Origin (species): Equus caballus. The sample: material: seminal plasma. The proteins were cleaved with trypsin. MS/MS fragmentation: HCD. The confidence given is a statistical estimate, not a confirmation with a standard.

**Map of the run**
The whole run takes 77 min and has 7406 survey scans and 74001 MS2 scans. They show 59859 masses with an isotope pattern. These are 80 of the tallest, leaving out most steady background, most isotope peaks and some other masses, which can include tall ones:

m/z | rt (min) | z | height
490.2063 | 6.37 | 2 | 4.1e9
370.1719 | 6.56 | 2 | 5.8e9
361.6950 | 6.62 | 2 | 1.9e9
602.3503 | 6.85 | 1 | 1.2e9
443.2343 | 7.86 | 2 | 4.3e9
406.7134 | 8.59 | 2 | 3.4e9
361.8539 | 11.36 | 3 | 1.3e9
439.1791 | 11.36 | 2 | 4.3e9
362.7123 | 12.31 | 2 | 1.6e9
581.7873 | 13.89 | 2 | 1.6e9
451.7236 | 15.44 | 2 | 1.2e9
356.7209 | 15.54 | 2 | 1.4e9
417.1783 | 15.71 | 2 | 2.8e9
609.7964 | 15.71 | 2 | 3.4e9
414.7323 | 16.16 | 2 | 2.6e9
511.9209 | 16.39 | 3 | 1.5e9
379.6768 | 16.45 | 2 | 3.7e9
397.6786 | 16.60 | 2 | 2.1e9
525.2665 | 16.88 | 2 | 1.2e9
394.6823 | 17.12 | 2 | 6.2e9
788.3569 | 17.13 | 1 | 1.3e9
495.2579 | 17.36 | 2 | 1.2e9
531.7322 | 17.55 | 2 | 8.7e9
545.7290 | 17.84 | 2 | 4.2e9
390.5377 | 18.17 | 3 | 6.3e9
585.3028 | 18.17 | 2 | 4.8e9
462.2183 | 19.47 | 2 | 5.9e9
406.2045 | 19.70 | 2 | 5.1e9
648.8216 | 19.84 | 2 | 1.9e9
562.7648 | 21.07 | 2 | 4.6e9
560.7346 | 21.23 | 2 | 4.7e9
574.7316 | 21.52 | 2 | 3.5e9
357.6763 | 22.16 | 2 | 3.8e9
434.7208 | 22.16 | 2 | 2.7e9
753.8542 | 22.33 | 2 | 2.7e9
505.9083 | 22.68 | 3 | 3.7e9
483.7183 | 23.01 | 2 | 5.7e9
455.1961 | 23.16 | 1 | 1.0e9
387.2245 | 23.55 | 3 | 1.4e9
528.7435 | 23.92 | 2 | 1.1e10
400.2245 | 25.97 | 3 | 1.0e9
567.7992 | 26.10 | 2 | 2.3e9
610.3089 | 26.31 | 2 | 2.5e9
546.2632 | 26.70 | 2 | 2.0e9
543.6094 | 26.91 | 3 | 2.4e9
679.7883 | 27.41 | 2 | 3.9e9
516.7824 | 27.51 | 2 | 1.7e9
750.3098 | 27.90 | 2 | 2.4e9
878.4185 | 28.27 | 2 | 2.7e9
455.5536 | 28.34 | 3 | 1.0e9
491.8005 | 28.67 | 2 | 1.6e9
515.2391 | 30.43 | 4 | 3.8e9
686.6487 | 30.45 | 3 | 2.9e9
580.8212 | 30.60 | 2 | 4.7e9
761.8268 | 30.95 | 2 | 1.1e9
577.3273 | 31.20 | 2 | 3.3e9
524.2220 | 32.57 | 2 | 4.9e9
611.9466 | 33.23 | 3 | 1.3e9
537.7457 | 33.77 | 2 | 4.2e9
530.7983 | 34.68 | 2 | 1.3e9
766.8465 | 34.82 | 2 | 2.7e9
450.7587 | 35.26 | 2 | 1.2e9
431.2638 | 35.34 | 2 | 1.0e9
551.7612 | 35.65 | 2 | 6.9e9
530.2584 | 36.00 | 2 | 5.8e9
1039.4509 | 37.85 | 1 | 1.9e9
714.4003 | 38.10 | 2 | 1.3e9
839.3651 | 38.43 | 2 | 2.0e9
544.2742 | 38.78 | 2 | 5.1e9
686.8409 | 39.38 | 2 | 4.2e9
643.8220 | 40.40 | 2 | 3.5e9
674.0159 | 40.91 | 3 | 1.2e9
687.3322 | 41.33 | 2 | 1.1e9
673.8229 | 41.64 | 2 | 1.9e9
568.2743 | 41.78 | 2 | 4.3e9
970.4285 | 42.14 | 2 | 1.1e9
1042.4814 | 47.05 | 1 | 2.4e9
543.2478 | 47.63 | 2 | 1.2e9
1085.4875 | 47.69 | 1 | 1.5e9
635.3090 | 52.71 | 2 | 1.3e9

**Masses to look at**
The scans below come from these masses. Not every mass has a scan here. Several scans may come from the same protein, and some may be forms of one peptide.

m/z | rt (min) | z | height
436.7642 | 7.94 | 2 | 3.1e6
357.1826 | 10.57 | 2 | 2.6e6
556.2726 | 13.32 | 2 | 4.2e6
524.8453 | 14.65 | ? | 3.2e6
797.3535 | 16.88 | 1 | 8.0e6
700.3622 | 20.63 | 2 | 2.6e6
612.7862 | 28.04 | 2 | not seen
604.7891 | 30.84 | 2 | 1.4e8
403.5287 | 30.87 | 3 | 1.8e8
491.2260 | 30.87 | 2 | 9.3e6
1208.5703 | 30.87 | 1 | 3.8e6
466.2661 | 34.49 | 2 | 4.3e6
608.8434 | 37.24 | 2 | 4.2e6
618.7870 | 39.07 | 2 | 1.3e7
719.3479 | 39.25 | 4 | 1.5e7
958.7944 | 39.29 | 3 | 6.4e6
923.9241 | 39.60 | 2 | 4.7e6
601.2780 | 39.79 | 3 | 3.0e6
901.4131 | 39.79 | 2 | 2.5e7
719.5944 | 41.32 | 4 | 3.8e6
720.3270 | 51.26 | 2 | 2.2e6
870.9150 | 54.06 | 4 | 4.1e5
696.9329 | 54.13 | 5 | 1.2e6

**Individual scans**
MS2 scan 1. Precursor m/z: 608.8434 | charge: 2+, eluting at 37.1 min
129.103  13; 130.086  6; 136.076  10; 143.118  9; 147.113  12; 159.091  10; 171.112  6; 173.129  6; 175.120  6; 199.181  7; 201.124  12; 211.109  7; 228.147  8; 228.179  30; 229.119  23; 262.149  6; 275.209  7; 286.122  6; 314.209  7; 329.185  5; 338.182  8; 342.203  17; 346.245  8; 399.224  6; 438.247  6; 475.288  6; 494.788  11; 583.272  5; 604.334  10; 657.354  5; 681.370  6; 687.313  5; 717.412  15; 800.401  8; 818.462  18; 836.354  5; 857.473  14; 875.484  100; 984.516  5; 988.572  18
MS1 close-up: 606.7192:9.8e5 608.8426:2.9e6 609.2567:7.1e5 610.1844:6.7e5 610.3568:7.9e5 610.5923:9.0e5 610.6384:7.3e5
Putative peptide: [+27.9949]-SLLGTLEEAKK
Reliability: 85%
Other contenders: S[+27.9949]LLGTLEEAKK, probability 5%
Interpreted peaks under the best match: y8 at 875.484, b2 at 229.119, y9 at 988.572, y7 at 818.462, b3 at 342.203, y6 at 717.412, y8-H2O at 857.473, y1-H2O at 129.103, y1 at 147.113, a2 at 201.124, y9²⁺ at 494.788, y5 at 604.334, int LG-CO at 143.118, y3 at 346.245, y2 at 275.209, a3 at 314.209, b2-H2O at 211.109, y4 at 475.288, int LG at 171.112, b4 at 399.224, y8²⁺ at 438.247, y1-NH3 at 130.086, int EAK at 329.185

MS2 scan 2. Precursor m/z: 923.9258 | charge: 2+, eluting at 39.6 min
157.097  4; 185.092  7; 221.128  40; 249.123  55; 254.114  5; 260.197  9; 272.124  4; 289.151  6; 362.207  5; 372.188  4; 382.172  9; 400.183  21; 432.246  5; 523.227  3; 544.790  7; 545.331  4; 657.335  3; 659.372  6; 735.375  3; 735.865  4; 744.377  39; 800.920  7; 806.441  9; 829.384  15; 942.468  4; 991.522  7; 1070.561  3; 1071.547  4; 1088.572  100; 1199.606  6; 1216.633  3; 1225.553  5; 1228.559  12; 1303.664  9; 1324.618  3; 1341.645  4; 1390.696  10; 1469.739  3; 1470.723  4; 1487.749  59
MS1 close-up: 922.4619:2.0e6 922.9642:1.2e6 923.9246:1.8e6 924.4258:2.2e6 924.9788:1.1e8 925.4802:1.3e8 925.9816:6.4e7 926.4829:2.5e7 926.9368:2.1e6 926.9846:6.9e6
Putative peptide: not identified

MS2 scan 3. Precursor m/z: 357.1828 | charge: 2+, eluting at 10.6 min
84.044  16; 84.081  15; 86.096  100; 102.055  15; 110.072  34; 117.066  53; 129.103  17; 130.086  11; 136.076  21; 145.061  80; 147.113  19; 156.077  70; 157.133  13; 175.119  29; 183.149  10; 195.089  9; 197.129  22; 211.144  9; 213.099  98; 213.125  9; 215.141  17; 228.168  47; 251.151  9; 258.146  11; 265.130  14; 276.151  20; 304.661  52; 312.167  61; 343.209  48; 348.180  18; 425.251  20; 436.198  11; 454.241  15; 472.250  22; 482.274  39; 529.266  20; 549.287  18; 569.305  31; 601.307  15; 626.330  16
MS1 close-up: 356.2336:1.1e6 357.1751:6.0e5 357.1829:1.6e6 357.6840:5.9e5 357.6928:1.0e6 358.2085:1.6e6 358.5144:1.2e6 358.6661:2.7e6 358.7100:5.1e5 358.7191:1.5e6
Putative peptide: SGSGLVGH
Reliability: 99%
Other contenders: none
Interpreted peaks: imm L/I at 86.096, y2 at 213.099, b2 at 145.061, y1 at 156.077, y3 at 312.167, a2 at 117.066, y7-H2O²⁺ at 304.661, y5 at 482.274, imm H at 110.072, y6 at 569.305, y6-H2O²⁺ at 276.151, y4 at 425.251, p-H2O²⁺ at 348.180, y7 at 626.330, int SGL at 258.146, y2-H2O at 195.089

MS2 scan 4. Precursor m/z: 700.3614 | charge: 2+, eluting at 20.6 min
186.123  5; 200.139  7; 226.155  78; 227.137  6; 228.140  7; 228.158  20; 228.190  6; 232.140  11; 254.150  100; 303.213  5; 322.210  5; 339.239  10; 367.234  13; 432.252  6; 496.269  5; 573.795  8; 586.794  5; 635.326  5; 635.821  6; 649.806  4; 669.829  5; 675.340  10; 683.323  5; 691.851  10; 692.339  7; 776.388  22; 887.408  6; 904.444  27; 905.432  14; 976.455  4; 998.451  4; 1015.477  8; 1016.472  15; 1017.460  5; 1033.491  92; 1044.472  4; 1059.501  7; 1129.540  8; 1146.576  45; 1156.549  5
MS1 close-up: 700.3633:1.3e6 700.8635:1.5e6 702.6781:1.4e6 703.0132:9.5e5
Putative peptide: [+26.0157]-NLIEQTNEERK
Reliability: 80%
Other contenders: another sequence or form, probability 20%
Interpreted peaks: b2 at 254.150, y8 at 1033.491, a2 at 226.155, y9 at 1146.576, y7 at 904.444, y6 at 776.388, y8-NH3 at 1016.472, b3 at 367.234, p-NH3²⁺ at 691.851, y5 at 675.340, a3 at 339.239, y8-H2O at 1015.477, y9²⁺ at 573.795, y9-NH3 at 1129.540, y7-NH3 at 887.408, y3 at 432.252, b4 at 496.269, y2 at 303.213

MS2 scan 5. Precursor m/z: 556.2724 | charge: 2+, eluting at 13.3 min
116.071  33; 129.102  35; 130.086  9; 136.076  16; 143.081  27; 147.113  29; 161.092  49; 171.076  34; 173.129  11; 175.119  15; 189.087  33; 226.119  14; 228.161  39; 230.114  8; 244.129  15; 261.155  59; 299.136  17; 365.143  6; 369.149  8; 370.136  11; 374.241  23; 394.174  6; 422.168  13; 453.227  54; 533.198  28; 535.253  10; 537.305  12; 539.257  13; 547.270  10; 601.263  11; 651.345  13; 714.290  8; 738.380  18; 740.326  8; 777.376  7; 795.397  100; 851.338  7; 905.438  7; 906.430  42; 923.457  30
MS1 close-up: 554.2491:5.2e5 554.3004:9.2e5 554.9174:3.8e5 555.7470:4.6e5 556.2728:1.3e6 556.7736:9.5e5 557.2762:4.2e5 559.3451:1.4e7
Putative peptide: STQGSNYINK
Reliability: 99%
Other contenders: none
Interpreted peaks: y7 at 795.397, y2 at 261.155, y8-H2O²⁺ at 453.227, a2 at 161.092, y8-NH3 at 906.430, y1-H2O at 129.102, b2-H2O at 171.076, b2 at 189.087, y8 at 923.457, y1 at 147.113, y3 at 374.241, y6 at 738.380, b3-H2O at 299.136, imm Y at 136.076, y2-NH3 at 244.129, int GSNY at 422.168, y5 at 651.345, y4 at 537.305, p-H2O²⁺ at 547.270, y1-NH3 at 130.086, int TQ at 230.114, y8-H2O at 905.438, int SNY at 365.143

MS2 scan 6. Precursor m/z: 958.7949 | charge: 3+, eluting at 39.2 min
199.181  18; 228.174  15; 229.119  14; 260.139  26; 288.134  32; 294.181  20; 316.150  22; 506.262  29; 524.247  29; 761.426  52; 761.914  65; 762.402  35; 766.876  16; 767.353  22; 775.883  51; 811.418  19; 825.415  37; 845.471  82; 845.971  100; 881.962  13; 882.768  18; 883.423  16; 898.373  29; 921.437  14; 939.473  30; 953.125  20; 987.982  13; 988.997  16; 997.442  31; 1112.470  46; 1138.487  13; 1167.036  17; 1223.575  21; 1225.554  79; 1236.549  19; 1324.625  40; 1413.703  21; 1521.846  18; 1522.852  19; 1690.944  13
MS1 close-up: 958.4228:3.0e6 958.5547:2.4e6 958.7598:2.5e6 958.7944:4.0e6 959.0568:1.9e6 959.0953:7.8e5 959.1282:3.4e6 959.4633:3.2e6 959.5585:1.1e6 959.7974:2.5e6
Putative peptide: IDSLLENDRQQTHVLDVMQDSFDR
Reliability: 99%
Other contenders: none
Interpreted peaks: y10 at 1225.554, b13²⁺ at 775.883, y9 at 1112.470, y11 at 1324.625, b14²⁺ at 825.415, y8 at 997.442, b16²⁺ at 939.473, y7 at 898.373, y4 at 524.247, b3 at 316.150, b12 at 1413.703, y20²⁺ at 1223.575, p-NH3³⁺ at 953.125, y19²⁺ at 1167.036, b13-H2O²⁺ at 766.876, b17²⁺ at 988.997, b2 at 229.119, b15²⁺ at 881.962, y16²⁺ at 987.982

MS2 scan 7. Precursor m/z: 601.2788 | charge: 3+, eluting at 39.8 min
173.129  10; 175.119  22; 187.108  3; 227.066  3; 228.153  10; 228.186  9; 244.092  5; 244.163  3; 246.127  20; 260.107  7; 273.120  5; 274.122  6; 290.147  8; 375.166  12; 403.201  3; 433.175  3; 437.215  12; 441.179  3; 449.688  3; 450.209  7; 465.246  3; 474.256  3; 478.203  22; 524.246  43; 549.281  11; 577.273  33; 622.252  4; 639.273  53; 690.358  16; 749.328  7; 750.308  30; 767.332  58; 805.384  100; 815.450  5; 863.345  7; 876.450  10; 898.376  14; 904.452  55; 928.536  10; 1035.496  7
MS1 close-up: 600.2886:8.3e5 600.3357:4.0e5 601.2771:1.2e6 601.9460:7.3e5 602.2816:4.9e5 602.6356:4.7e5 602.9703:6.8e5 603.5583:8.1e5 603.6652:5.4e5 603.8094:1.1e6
Putative peptide: [-17.0265]-QQTHVLDVMQDSFDR
Reliability: 99%
Other contenders: none
Interpreted peaks: b7 at 805.384, y6 at 767.332, b8 at 904.452, y5 at 639.273, y4 at 524.246, b5 at 577.273, y6-NH3 at 750.308, y1 at 175.119, b4 at 478.203, b6 at 690.358, y7 at 898.376, y3 at 437.215, y6-H2O²⁺ at 375.166, a5 at 549.281, y2 at 290.147, b9 at 1035.496, y6-H2O at 749.328, int MQ at 260.107, a4 at 450.209, int QD at 244.092, y2-NH3 at 273.120, y5-NH3 at 622.252, y7-NH3²⁺ at 441.179, y7²⁺ at 449.688, int HVLD at 465.246

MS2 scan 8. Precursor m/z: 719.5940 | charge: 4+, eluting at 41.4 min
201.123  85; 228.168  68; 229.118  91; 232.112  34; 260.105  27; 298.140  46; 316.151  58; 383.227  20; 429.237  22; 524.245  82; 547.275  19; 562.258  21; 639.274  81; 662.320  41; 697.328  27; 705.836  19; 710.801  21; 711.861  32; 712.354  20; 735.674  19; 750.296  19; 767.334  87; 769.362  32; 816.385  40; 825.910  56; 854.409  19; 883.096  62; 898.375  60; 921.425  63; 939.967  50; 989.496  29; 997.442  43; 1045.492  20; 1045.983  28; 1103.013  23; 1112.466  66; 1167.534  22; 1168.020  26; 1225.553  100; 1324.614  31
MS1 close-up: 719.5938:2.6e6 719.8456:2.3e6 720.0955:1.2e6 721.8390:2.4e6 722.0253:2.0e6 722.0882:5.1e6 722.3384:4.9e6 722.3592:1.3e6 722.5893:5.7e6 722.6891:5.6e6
Compared with scan 6, this peptide measures about 0.98 Da heavier. Recurring here: scan 6's b2, b3, y4, y7, y8, y9, y10 and y11. Shifted by that mass, divided by the ion's charge: scan 6's b14²⁺ to 825.910, b16²⁺ to 939.967, b17²⁺ to 989.496, y19²⁺ to 1167.534.
Putative peptide: IDSLLEN[+0.9840]DRQQTHVLDVMQDSFDR
Reliability: 80%
Other contenders: IDSLLENDRQQ[+0.9840]THVLDVMQDSFDR, probability 10%; IDSLLENDRQ[+0.9840]QTHVLDVMQDSFDR, probability 10%
Interpreted peaks under the best match: y10 at 1225.553, b2 at 229.118, y6 at 767.334, a2 at 201.123, y4 at 524.245, y5 at 639.274, y9 at 1112.466, y23³⁺ at 921.425, y22³⁺ at 883.096, y7 at 898.375, b3 at 316.151, b14²⁺ at 825.910, b16²⁺ at 939.967, b3-H2O at 298.140, y8 at 997.442, y20³⁺ at 816.385, int MQ-CO at 232.112, b7-NH3 at 769.362, y11 at 1324.614, b17²⁺ at 989.496, int MQ at 260.105, y17³⁺ at 697.328, y18²⁺ at 1103.013, y19²⁺ at 1167.534, b4 at 429.237, y17²⁺ at 1045.492, y6-NH3 at 750.296, y18³⁺ at 735.674

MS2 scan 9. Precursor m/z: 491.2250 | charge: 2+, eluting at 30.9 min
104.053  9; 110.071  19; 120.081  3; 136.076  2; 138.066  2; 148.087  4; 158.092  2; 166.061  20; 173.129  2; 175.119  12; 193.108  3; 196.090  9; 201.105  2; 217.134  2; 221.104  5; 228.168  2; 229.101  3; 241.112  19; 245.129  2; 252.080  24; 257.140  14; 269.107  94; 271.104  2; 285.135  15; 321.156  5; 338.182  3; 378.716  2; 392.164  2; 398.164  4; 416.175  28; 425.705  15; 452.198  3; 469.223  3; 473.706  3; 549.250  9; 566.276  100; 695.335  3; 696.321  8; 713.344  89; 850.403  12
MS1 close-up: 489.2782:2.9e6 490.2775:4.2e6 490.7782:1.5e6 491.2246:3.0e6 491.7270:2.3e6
Putative peptide: MHFPMYR
Reliability: 99%
Other contenders: none
Interpreted peaks: y4 at 566.276, b2 at 269.107, y5 at 713.344, b3 at 416.175, imm H at 110.071, a2 at 241.112, int HF at 285.135, y6²⁺ at 425.705, int HF-CO at 257.140, y1 at 175.119, y6 at 850.403, imm M at 104.053, y4-NH3 at 549.250, y5-NH3 at 696.321, y2-NH3 at 321.156, b3-H2O at 398.164, int PM at 229.101, imm F at 120.081, y3 at 469.223, y2 at 338.182, y3-NH3 at 452.198, y1-NH3 at 158.092, imm Y at 136.076, int PM-CO at 201.105, int PMY at 392.164, int FP at 245.129, int FP-CO at 217.134

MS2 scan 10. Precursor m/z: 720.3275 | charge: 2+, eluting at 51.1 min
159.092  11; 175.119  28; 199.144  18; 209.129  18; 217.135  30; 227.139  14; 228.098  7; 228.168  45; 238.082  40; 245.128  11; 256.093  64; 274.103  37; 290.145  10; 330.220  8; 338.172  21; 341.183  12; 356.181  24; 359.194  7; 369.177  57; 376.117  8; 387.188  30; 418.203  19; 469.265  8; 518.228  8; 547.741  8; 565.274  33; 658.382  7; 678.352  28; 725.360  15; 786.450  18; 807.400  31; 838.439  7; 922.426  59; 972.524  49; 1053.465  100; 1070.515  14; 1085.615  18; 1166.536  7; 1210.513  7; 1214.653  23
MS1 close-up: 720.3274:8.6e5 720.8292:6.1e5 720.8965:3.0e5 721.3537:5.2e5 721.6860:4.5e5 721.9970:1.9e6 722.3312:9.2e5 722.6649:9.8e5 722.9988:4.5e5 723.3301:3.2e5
Putative peptide: [+27.9949]-ASSIMDELFQDR
Reliability: 85%
Other contenders: another sequence or form, probability 15%
Interpreted peaks: y8 at 1053.465, b3-H2O at 256.093, y7 at 922.426, b4-H2O at 369.177, b3 at 274.103, y4 at 565.274, y6 at 807.400, b4 at 387.188, y1 at 175.119, y5 at 678.352, y3 at 418.203, y2 at 290.145, int MDE at 376.117, b5 at 518.228, y9 at 1166.536, a4 at 359.194

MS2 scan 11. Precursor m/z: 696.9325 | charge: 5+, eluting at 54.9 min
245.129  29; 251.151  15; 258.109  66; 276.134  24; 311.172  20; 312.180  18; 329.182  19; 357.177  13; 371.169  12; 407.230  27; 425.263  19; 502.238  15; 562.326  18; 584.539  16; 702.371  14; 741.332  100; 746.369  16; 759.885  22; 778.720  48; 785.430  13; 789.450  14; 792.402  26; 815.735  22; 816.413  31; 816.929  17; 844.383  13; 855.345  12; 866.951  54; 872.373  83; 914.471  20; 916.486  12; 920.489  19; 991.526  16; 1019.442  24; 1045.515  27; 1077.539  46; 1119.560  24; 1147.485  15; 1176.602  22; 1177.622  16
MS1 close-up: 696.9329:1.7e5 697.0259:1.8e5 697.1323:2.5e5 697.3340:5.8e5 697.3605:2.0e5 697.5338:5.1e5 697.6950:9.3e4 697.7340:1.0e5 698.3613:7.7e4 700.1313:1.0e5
Putative peptide: HLNFNDMFQPFFDMIHQAQQAMNLHLHR
Reliability: 99%
Other contenders: none
Interpreted peaks: b6 at 741.332, b7 at 872.373, y19³⁺ at 778.720, int PF at 245.129, y17²⁺ at 1045.515, y13²⁺ at 792.402, b8 at 1019.442, int FQ at 276.134, y15²⁺ at 914.471, y3 at 425.263, y7 at 920.489, y4 at 562.326, y2 at 312.180, y8 at 991.526, y18³⁺ at 746.369, b2 at 251.151, y6 at 789.450, a7 at 844.383, b7-NH3 at 855.345, b6²⁺ at 371.169

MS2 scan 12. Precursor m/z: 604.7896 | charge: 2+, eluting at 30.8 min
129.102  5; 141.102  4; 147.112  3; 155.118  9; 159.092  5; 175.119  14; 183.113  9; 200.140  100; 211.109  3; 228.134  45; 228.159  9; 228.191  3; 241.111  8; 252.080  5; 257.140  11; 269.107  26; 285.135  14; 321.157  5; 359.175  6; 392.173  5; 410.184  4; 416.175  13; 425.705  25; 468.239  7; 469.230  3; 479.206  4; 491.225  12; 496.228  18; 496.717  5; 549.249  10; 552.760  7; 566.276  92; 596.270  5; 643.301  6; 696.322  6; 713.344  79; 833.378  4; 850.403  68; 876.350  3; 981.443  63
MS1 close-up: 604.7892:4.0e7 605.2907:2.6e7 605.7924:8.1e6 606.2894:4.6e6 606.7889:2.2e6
Relative to scan 9, the neutral mass is about 227.13 Da heavier. The two peak together, so the shorter may have broken off the longer in the ion source. The peaks in common include scan 9's y1, y4, y5, y6 and y6²⁺. Moved by the same mass: scan 9's b3 to 643.301 (b5 here).
Putative peptide: NIMHFPMYR
Reliability: 99%
Other contenders: none
Interpreted peaks: a2 at 200.140, y4 at 566.276, y5 at 713.344, y6 at 850.403, y7 at 981.443, b2 at 228.134, int MH at 269.107, y6²⁺ at 425.705, int HF at 285.135, y1 at 175.119, int MHF at 416.175, y7²⁺ at 491.225, int HF-CO at 257.140, y4-NH3 at 549.249, int MH-CO at 241.111, b3 at 359.175, b5 at 643.301, y5-NH3 at 696.322, p-NH3²⁺ at 596.270, y2-NH3 at 321.157, y6-NH3 at 833.378, b4-NH3 at 479.206, b2-NH3 at 211.109

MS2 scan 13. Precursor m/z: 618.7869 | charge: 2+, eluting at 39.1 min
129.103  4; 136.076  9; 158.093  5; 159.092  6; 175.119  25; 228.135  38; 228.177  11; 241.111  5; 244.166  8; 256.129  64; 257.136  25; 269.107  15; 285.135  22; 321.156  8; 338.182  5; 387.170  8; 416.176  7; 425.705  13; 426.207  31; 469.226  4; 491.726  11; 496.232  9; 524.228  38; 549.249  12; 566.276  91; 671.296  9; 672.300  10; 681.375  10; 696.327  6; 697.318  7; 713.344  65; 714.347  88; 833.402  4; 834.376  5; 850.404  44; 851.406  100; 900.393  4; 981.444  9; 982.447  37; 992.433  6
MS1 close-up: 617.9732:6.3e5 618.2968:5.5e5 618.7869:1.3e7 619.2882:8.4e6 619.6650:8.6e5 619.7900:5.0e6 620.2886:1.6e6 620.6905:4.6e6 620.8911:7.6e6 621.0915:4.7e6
Against scan 12, this peptide measures about 27.99 Da heavier. Shared peaks include that scan's y1, y4, y5, y6, y6²⁺ and y7. Moved by the same mass: scan 12's b2 to 256.129, b3 to 387.170, b5 to 671.296.
Putative peptide: [+27.9949]-NIMHFPMYR
Reliability: 90%
Other contenders: none
Interpreted peaks: y4 at 566.276, y5 at 713.344, b2 at 256.129, y6 at 850.404, b4 at 524.228, a2 at 228.135, y1 at 175.119, int HF at 285.135, int MH at 269.107, y6²⁺ at 425.705, y4-NH3 at 549.249, y7 at 981.444, imm Y at 136.076, a4 at 496.232, b5 at 671.296, b3 at 387.170, y2-NH3 at 321.156, int MHF at 416.176, y2 at 338.182, int MH-CO at 241.111, y1-NH3 at 158.093, y3 at 469.226

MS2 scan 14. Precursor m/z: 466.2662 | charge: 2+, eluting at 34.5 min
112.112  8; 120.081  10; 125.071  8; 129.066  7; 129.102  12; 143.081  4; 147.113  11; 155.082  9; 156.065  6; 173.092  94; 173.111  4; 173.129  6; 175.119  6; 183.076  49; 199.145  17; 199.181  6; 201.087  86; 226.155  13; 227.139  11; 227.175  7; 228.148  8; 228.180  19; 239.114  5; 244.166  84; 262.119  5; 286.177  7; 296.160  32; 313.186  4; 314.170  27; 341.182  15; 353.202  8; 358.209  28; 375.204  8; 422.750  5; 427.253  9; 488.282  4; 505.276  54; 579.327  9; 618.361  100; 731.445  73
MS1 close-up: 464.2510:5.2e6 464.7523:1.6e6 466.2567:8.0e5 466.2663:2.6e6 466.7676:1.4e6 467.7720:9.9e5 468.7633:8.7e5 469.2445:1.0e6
Putative peptide: [+26.0157]-SSLLFNPK
Reliability: 85%
Other contenders: another sequence or form, probability 15%
Interpreted peaks: y5 at 618.361, a2 at 173.092, b2 at 201.087, y2 at 244.166, y6 at 731.445, y4 at 505.276, b2-H2O at 183.076, b3-H2O at 296.160, y3 at 358.209, b3 at 314.170, y3-NH3 at 341.182, y2-H2O at 226.155, y1-H2O at 129.102, y2-NH3 at 227.139, y1 at 147.113, imm F at 120.081, b4 at 427.253, int LFN at 375.204, a3 at 286.177, int LL at 227.175, int LL-CO at 199.181, int FN at 262.119

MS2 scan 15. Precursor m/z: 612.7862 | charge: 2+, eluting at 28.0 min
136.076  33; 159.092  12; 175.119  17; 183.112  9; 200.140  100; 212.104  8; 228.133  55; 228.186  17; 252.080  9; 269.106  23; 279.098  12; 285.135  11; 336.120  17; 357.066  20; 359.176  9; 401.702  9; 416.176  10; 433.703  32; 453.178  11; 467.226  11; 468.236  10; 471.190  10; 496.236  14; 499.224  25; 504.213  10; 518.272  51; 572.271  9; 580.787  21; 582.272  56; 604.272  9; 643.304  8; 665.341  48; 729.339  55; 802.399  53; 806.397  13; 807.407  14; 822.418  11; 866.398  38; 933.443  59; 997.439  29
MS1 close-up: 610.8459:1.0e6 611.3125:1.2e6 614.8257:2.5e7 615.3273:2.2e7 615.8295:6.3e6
Compared with scan 12, this peptide measures about 15.99 Da heavier. The peaks in common include that scan's b2, b3, b5 and y1. Moved by the same mass, divided by the ion's charge: scan 12's y4 to 582.272, y5 to 729.339, y6 to 866.398, y6²⁺ to 433.703, y7 to 997.439.
Putative peptide: NIMHFPM[+15.9949]YR
Reliability: 98%
Other contenders: none
Interpreted peaks: a2 at 200.140, y7-CH4SO at 933.443, y4 at 582.272, y5 at 729.339, b2 at 228.133, y6-CH4SO at 802.399, y4-CH4SO at 518.272, y5-CH4SO at 665.341, y6 at 866.398, imm Y at 136.076, y6²⁺ at 433.703, y7 at 997.439, y7²⁺ at 499.224, int MH at 269.106, p-CH4SO²⁺ at 580.787, y1 at 175.119, b4 at 496.236, int HF at 285.135, y7-CH4SO²⁺ at 467.226, a4 at 468.236, int MHF at 416.176, y6-CH4SO²⁺ at 401.702, p-NH3²⁺ at 604.272, b3 at 359.176, b5 at 643.304

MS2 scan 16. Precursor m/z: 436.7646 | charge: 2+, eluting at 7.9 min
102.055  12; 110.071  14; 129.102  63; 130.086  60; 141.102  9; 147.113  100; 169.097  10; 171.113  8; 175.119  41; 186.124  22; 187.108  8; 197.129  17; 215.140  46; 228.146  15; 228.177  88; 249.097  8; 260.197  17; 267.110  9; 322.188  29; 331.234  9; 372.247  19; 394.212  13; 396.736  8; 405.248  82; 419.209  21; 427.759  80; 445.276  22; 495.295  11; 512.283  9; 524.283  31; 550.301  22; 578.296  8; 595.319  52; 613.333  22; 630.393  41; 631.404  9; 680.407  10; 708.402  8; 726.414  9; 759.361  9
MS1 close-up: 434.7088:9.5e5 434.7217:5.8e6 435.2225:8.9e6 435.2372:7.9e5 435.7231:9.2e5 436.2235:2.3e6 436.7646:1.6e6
Putative peptide: EIK[+57.0215]NALK
Reliability: 90%
Other contenders: none
Interpreted peaks: y1 at 147.113, p-H2O²⁺ at 427.759, y1-H2O at 129.102, y1-NH3 at 130.086, b5-H2O at 595.319, a2 at 215.140, y5 at 630.393, b4-H2O at 524.283, b5 at 613.333, y4 at 445.276, y6²⁺ at 372.247, y2 at 260.197, a1 at 102.055, b6 at 726.414, y3 at 331.234, b6-H2O at 708.402

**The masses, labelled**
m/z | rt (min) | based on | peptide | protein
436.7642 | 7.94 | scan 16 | EIK[+57.0215]NALK | CLU
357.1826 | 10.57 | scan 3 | SGSGLVGH | CLU
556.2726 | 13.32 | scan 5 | STQGSNYINK | CLU
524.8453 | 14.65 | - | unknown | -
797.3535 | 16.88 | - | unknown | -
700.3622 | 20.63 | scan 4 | [+26.0157]-NLIEQTNEERK (uncertain) | CLU, if the peptide is right
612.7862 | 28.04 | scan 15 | NIMHFPM[+15.9949]YR | CLU
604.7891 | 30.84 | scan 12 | NIMHFPMYR | CLU
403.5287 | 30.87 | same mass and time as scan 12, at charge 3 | NIMHFPMYR | CLU
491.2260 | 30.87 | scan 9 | MHFPMYR | CLU
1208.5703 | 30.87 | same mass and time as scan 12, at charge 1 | NIMHFPMYR | CLU
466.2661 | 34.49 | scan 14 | [+26.0157]-SSLLFNPK | CLU
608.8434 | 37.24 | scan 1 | [+27.9949]-SLLGTLEEAKK (site uncertain) | CLU
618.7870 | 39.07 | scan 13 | [+27.9949]-NIMHFPMYR | CLU
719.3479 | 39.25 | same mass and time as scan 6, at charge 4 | IDSLLENDRQQTHVLDVMQDSFDR | CLU
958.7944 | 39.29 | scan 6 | IDSLLENDRQQTHVLDVMQDSFDR | CLU
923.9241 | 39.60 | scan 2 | unknown | -
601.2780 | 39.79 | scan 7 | [-17.0265]-QQTHVLDVMQDSFDR | CLU
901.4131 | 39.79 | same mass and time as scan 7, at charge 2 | [-17.0265]-QQTHVLDVMQDSFDR | CLU
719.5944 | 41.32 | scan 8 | IDSLLEN[+0.9840]DRQQTHVLDVMQDSFDR (site uncertain) | CLU
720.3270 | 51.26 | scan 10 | [+27.9949]-ASSIMDELFQDR | CLU
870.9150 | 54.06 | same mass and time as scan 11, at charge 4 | HLNFNDMFQPFFDMIHQAQQAMNLHLHR | CLU
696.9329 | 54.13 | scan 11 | HLNFNDMFQPFFDMIHQAQQAMNLHLHR | CLU

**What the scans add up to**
- Scans 1, 3, 5, 6, 7, 8, 9, 10, 11, 12, 13, 14, 15 and 16: 11 peptides of Clusterin (CLU, Q29482). These scans cover residues 34-50, 68-78, 130-137, 158-193, 215-222 and 228-264 of its 449 residues. Scan 4 may belong here too.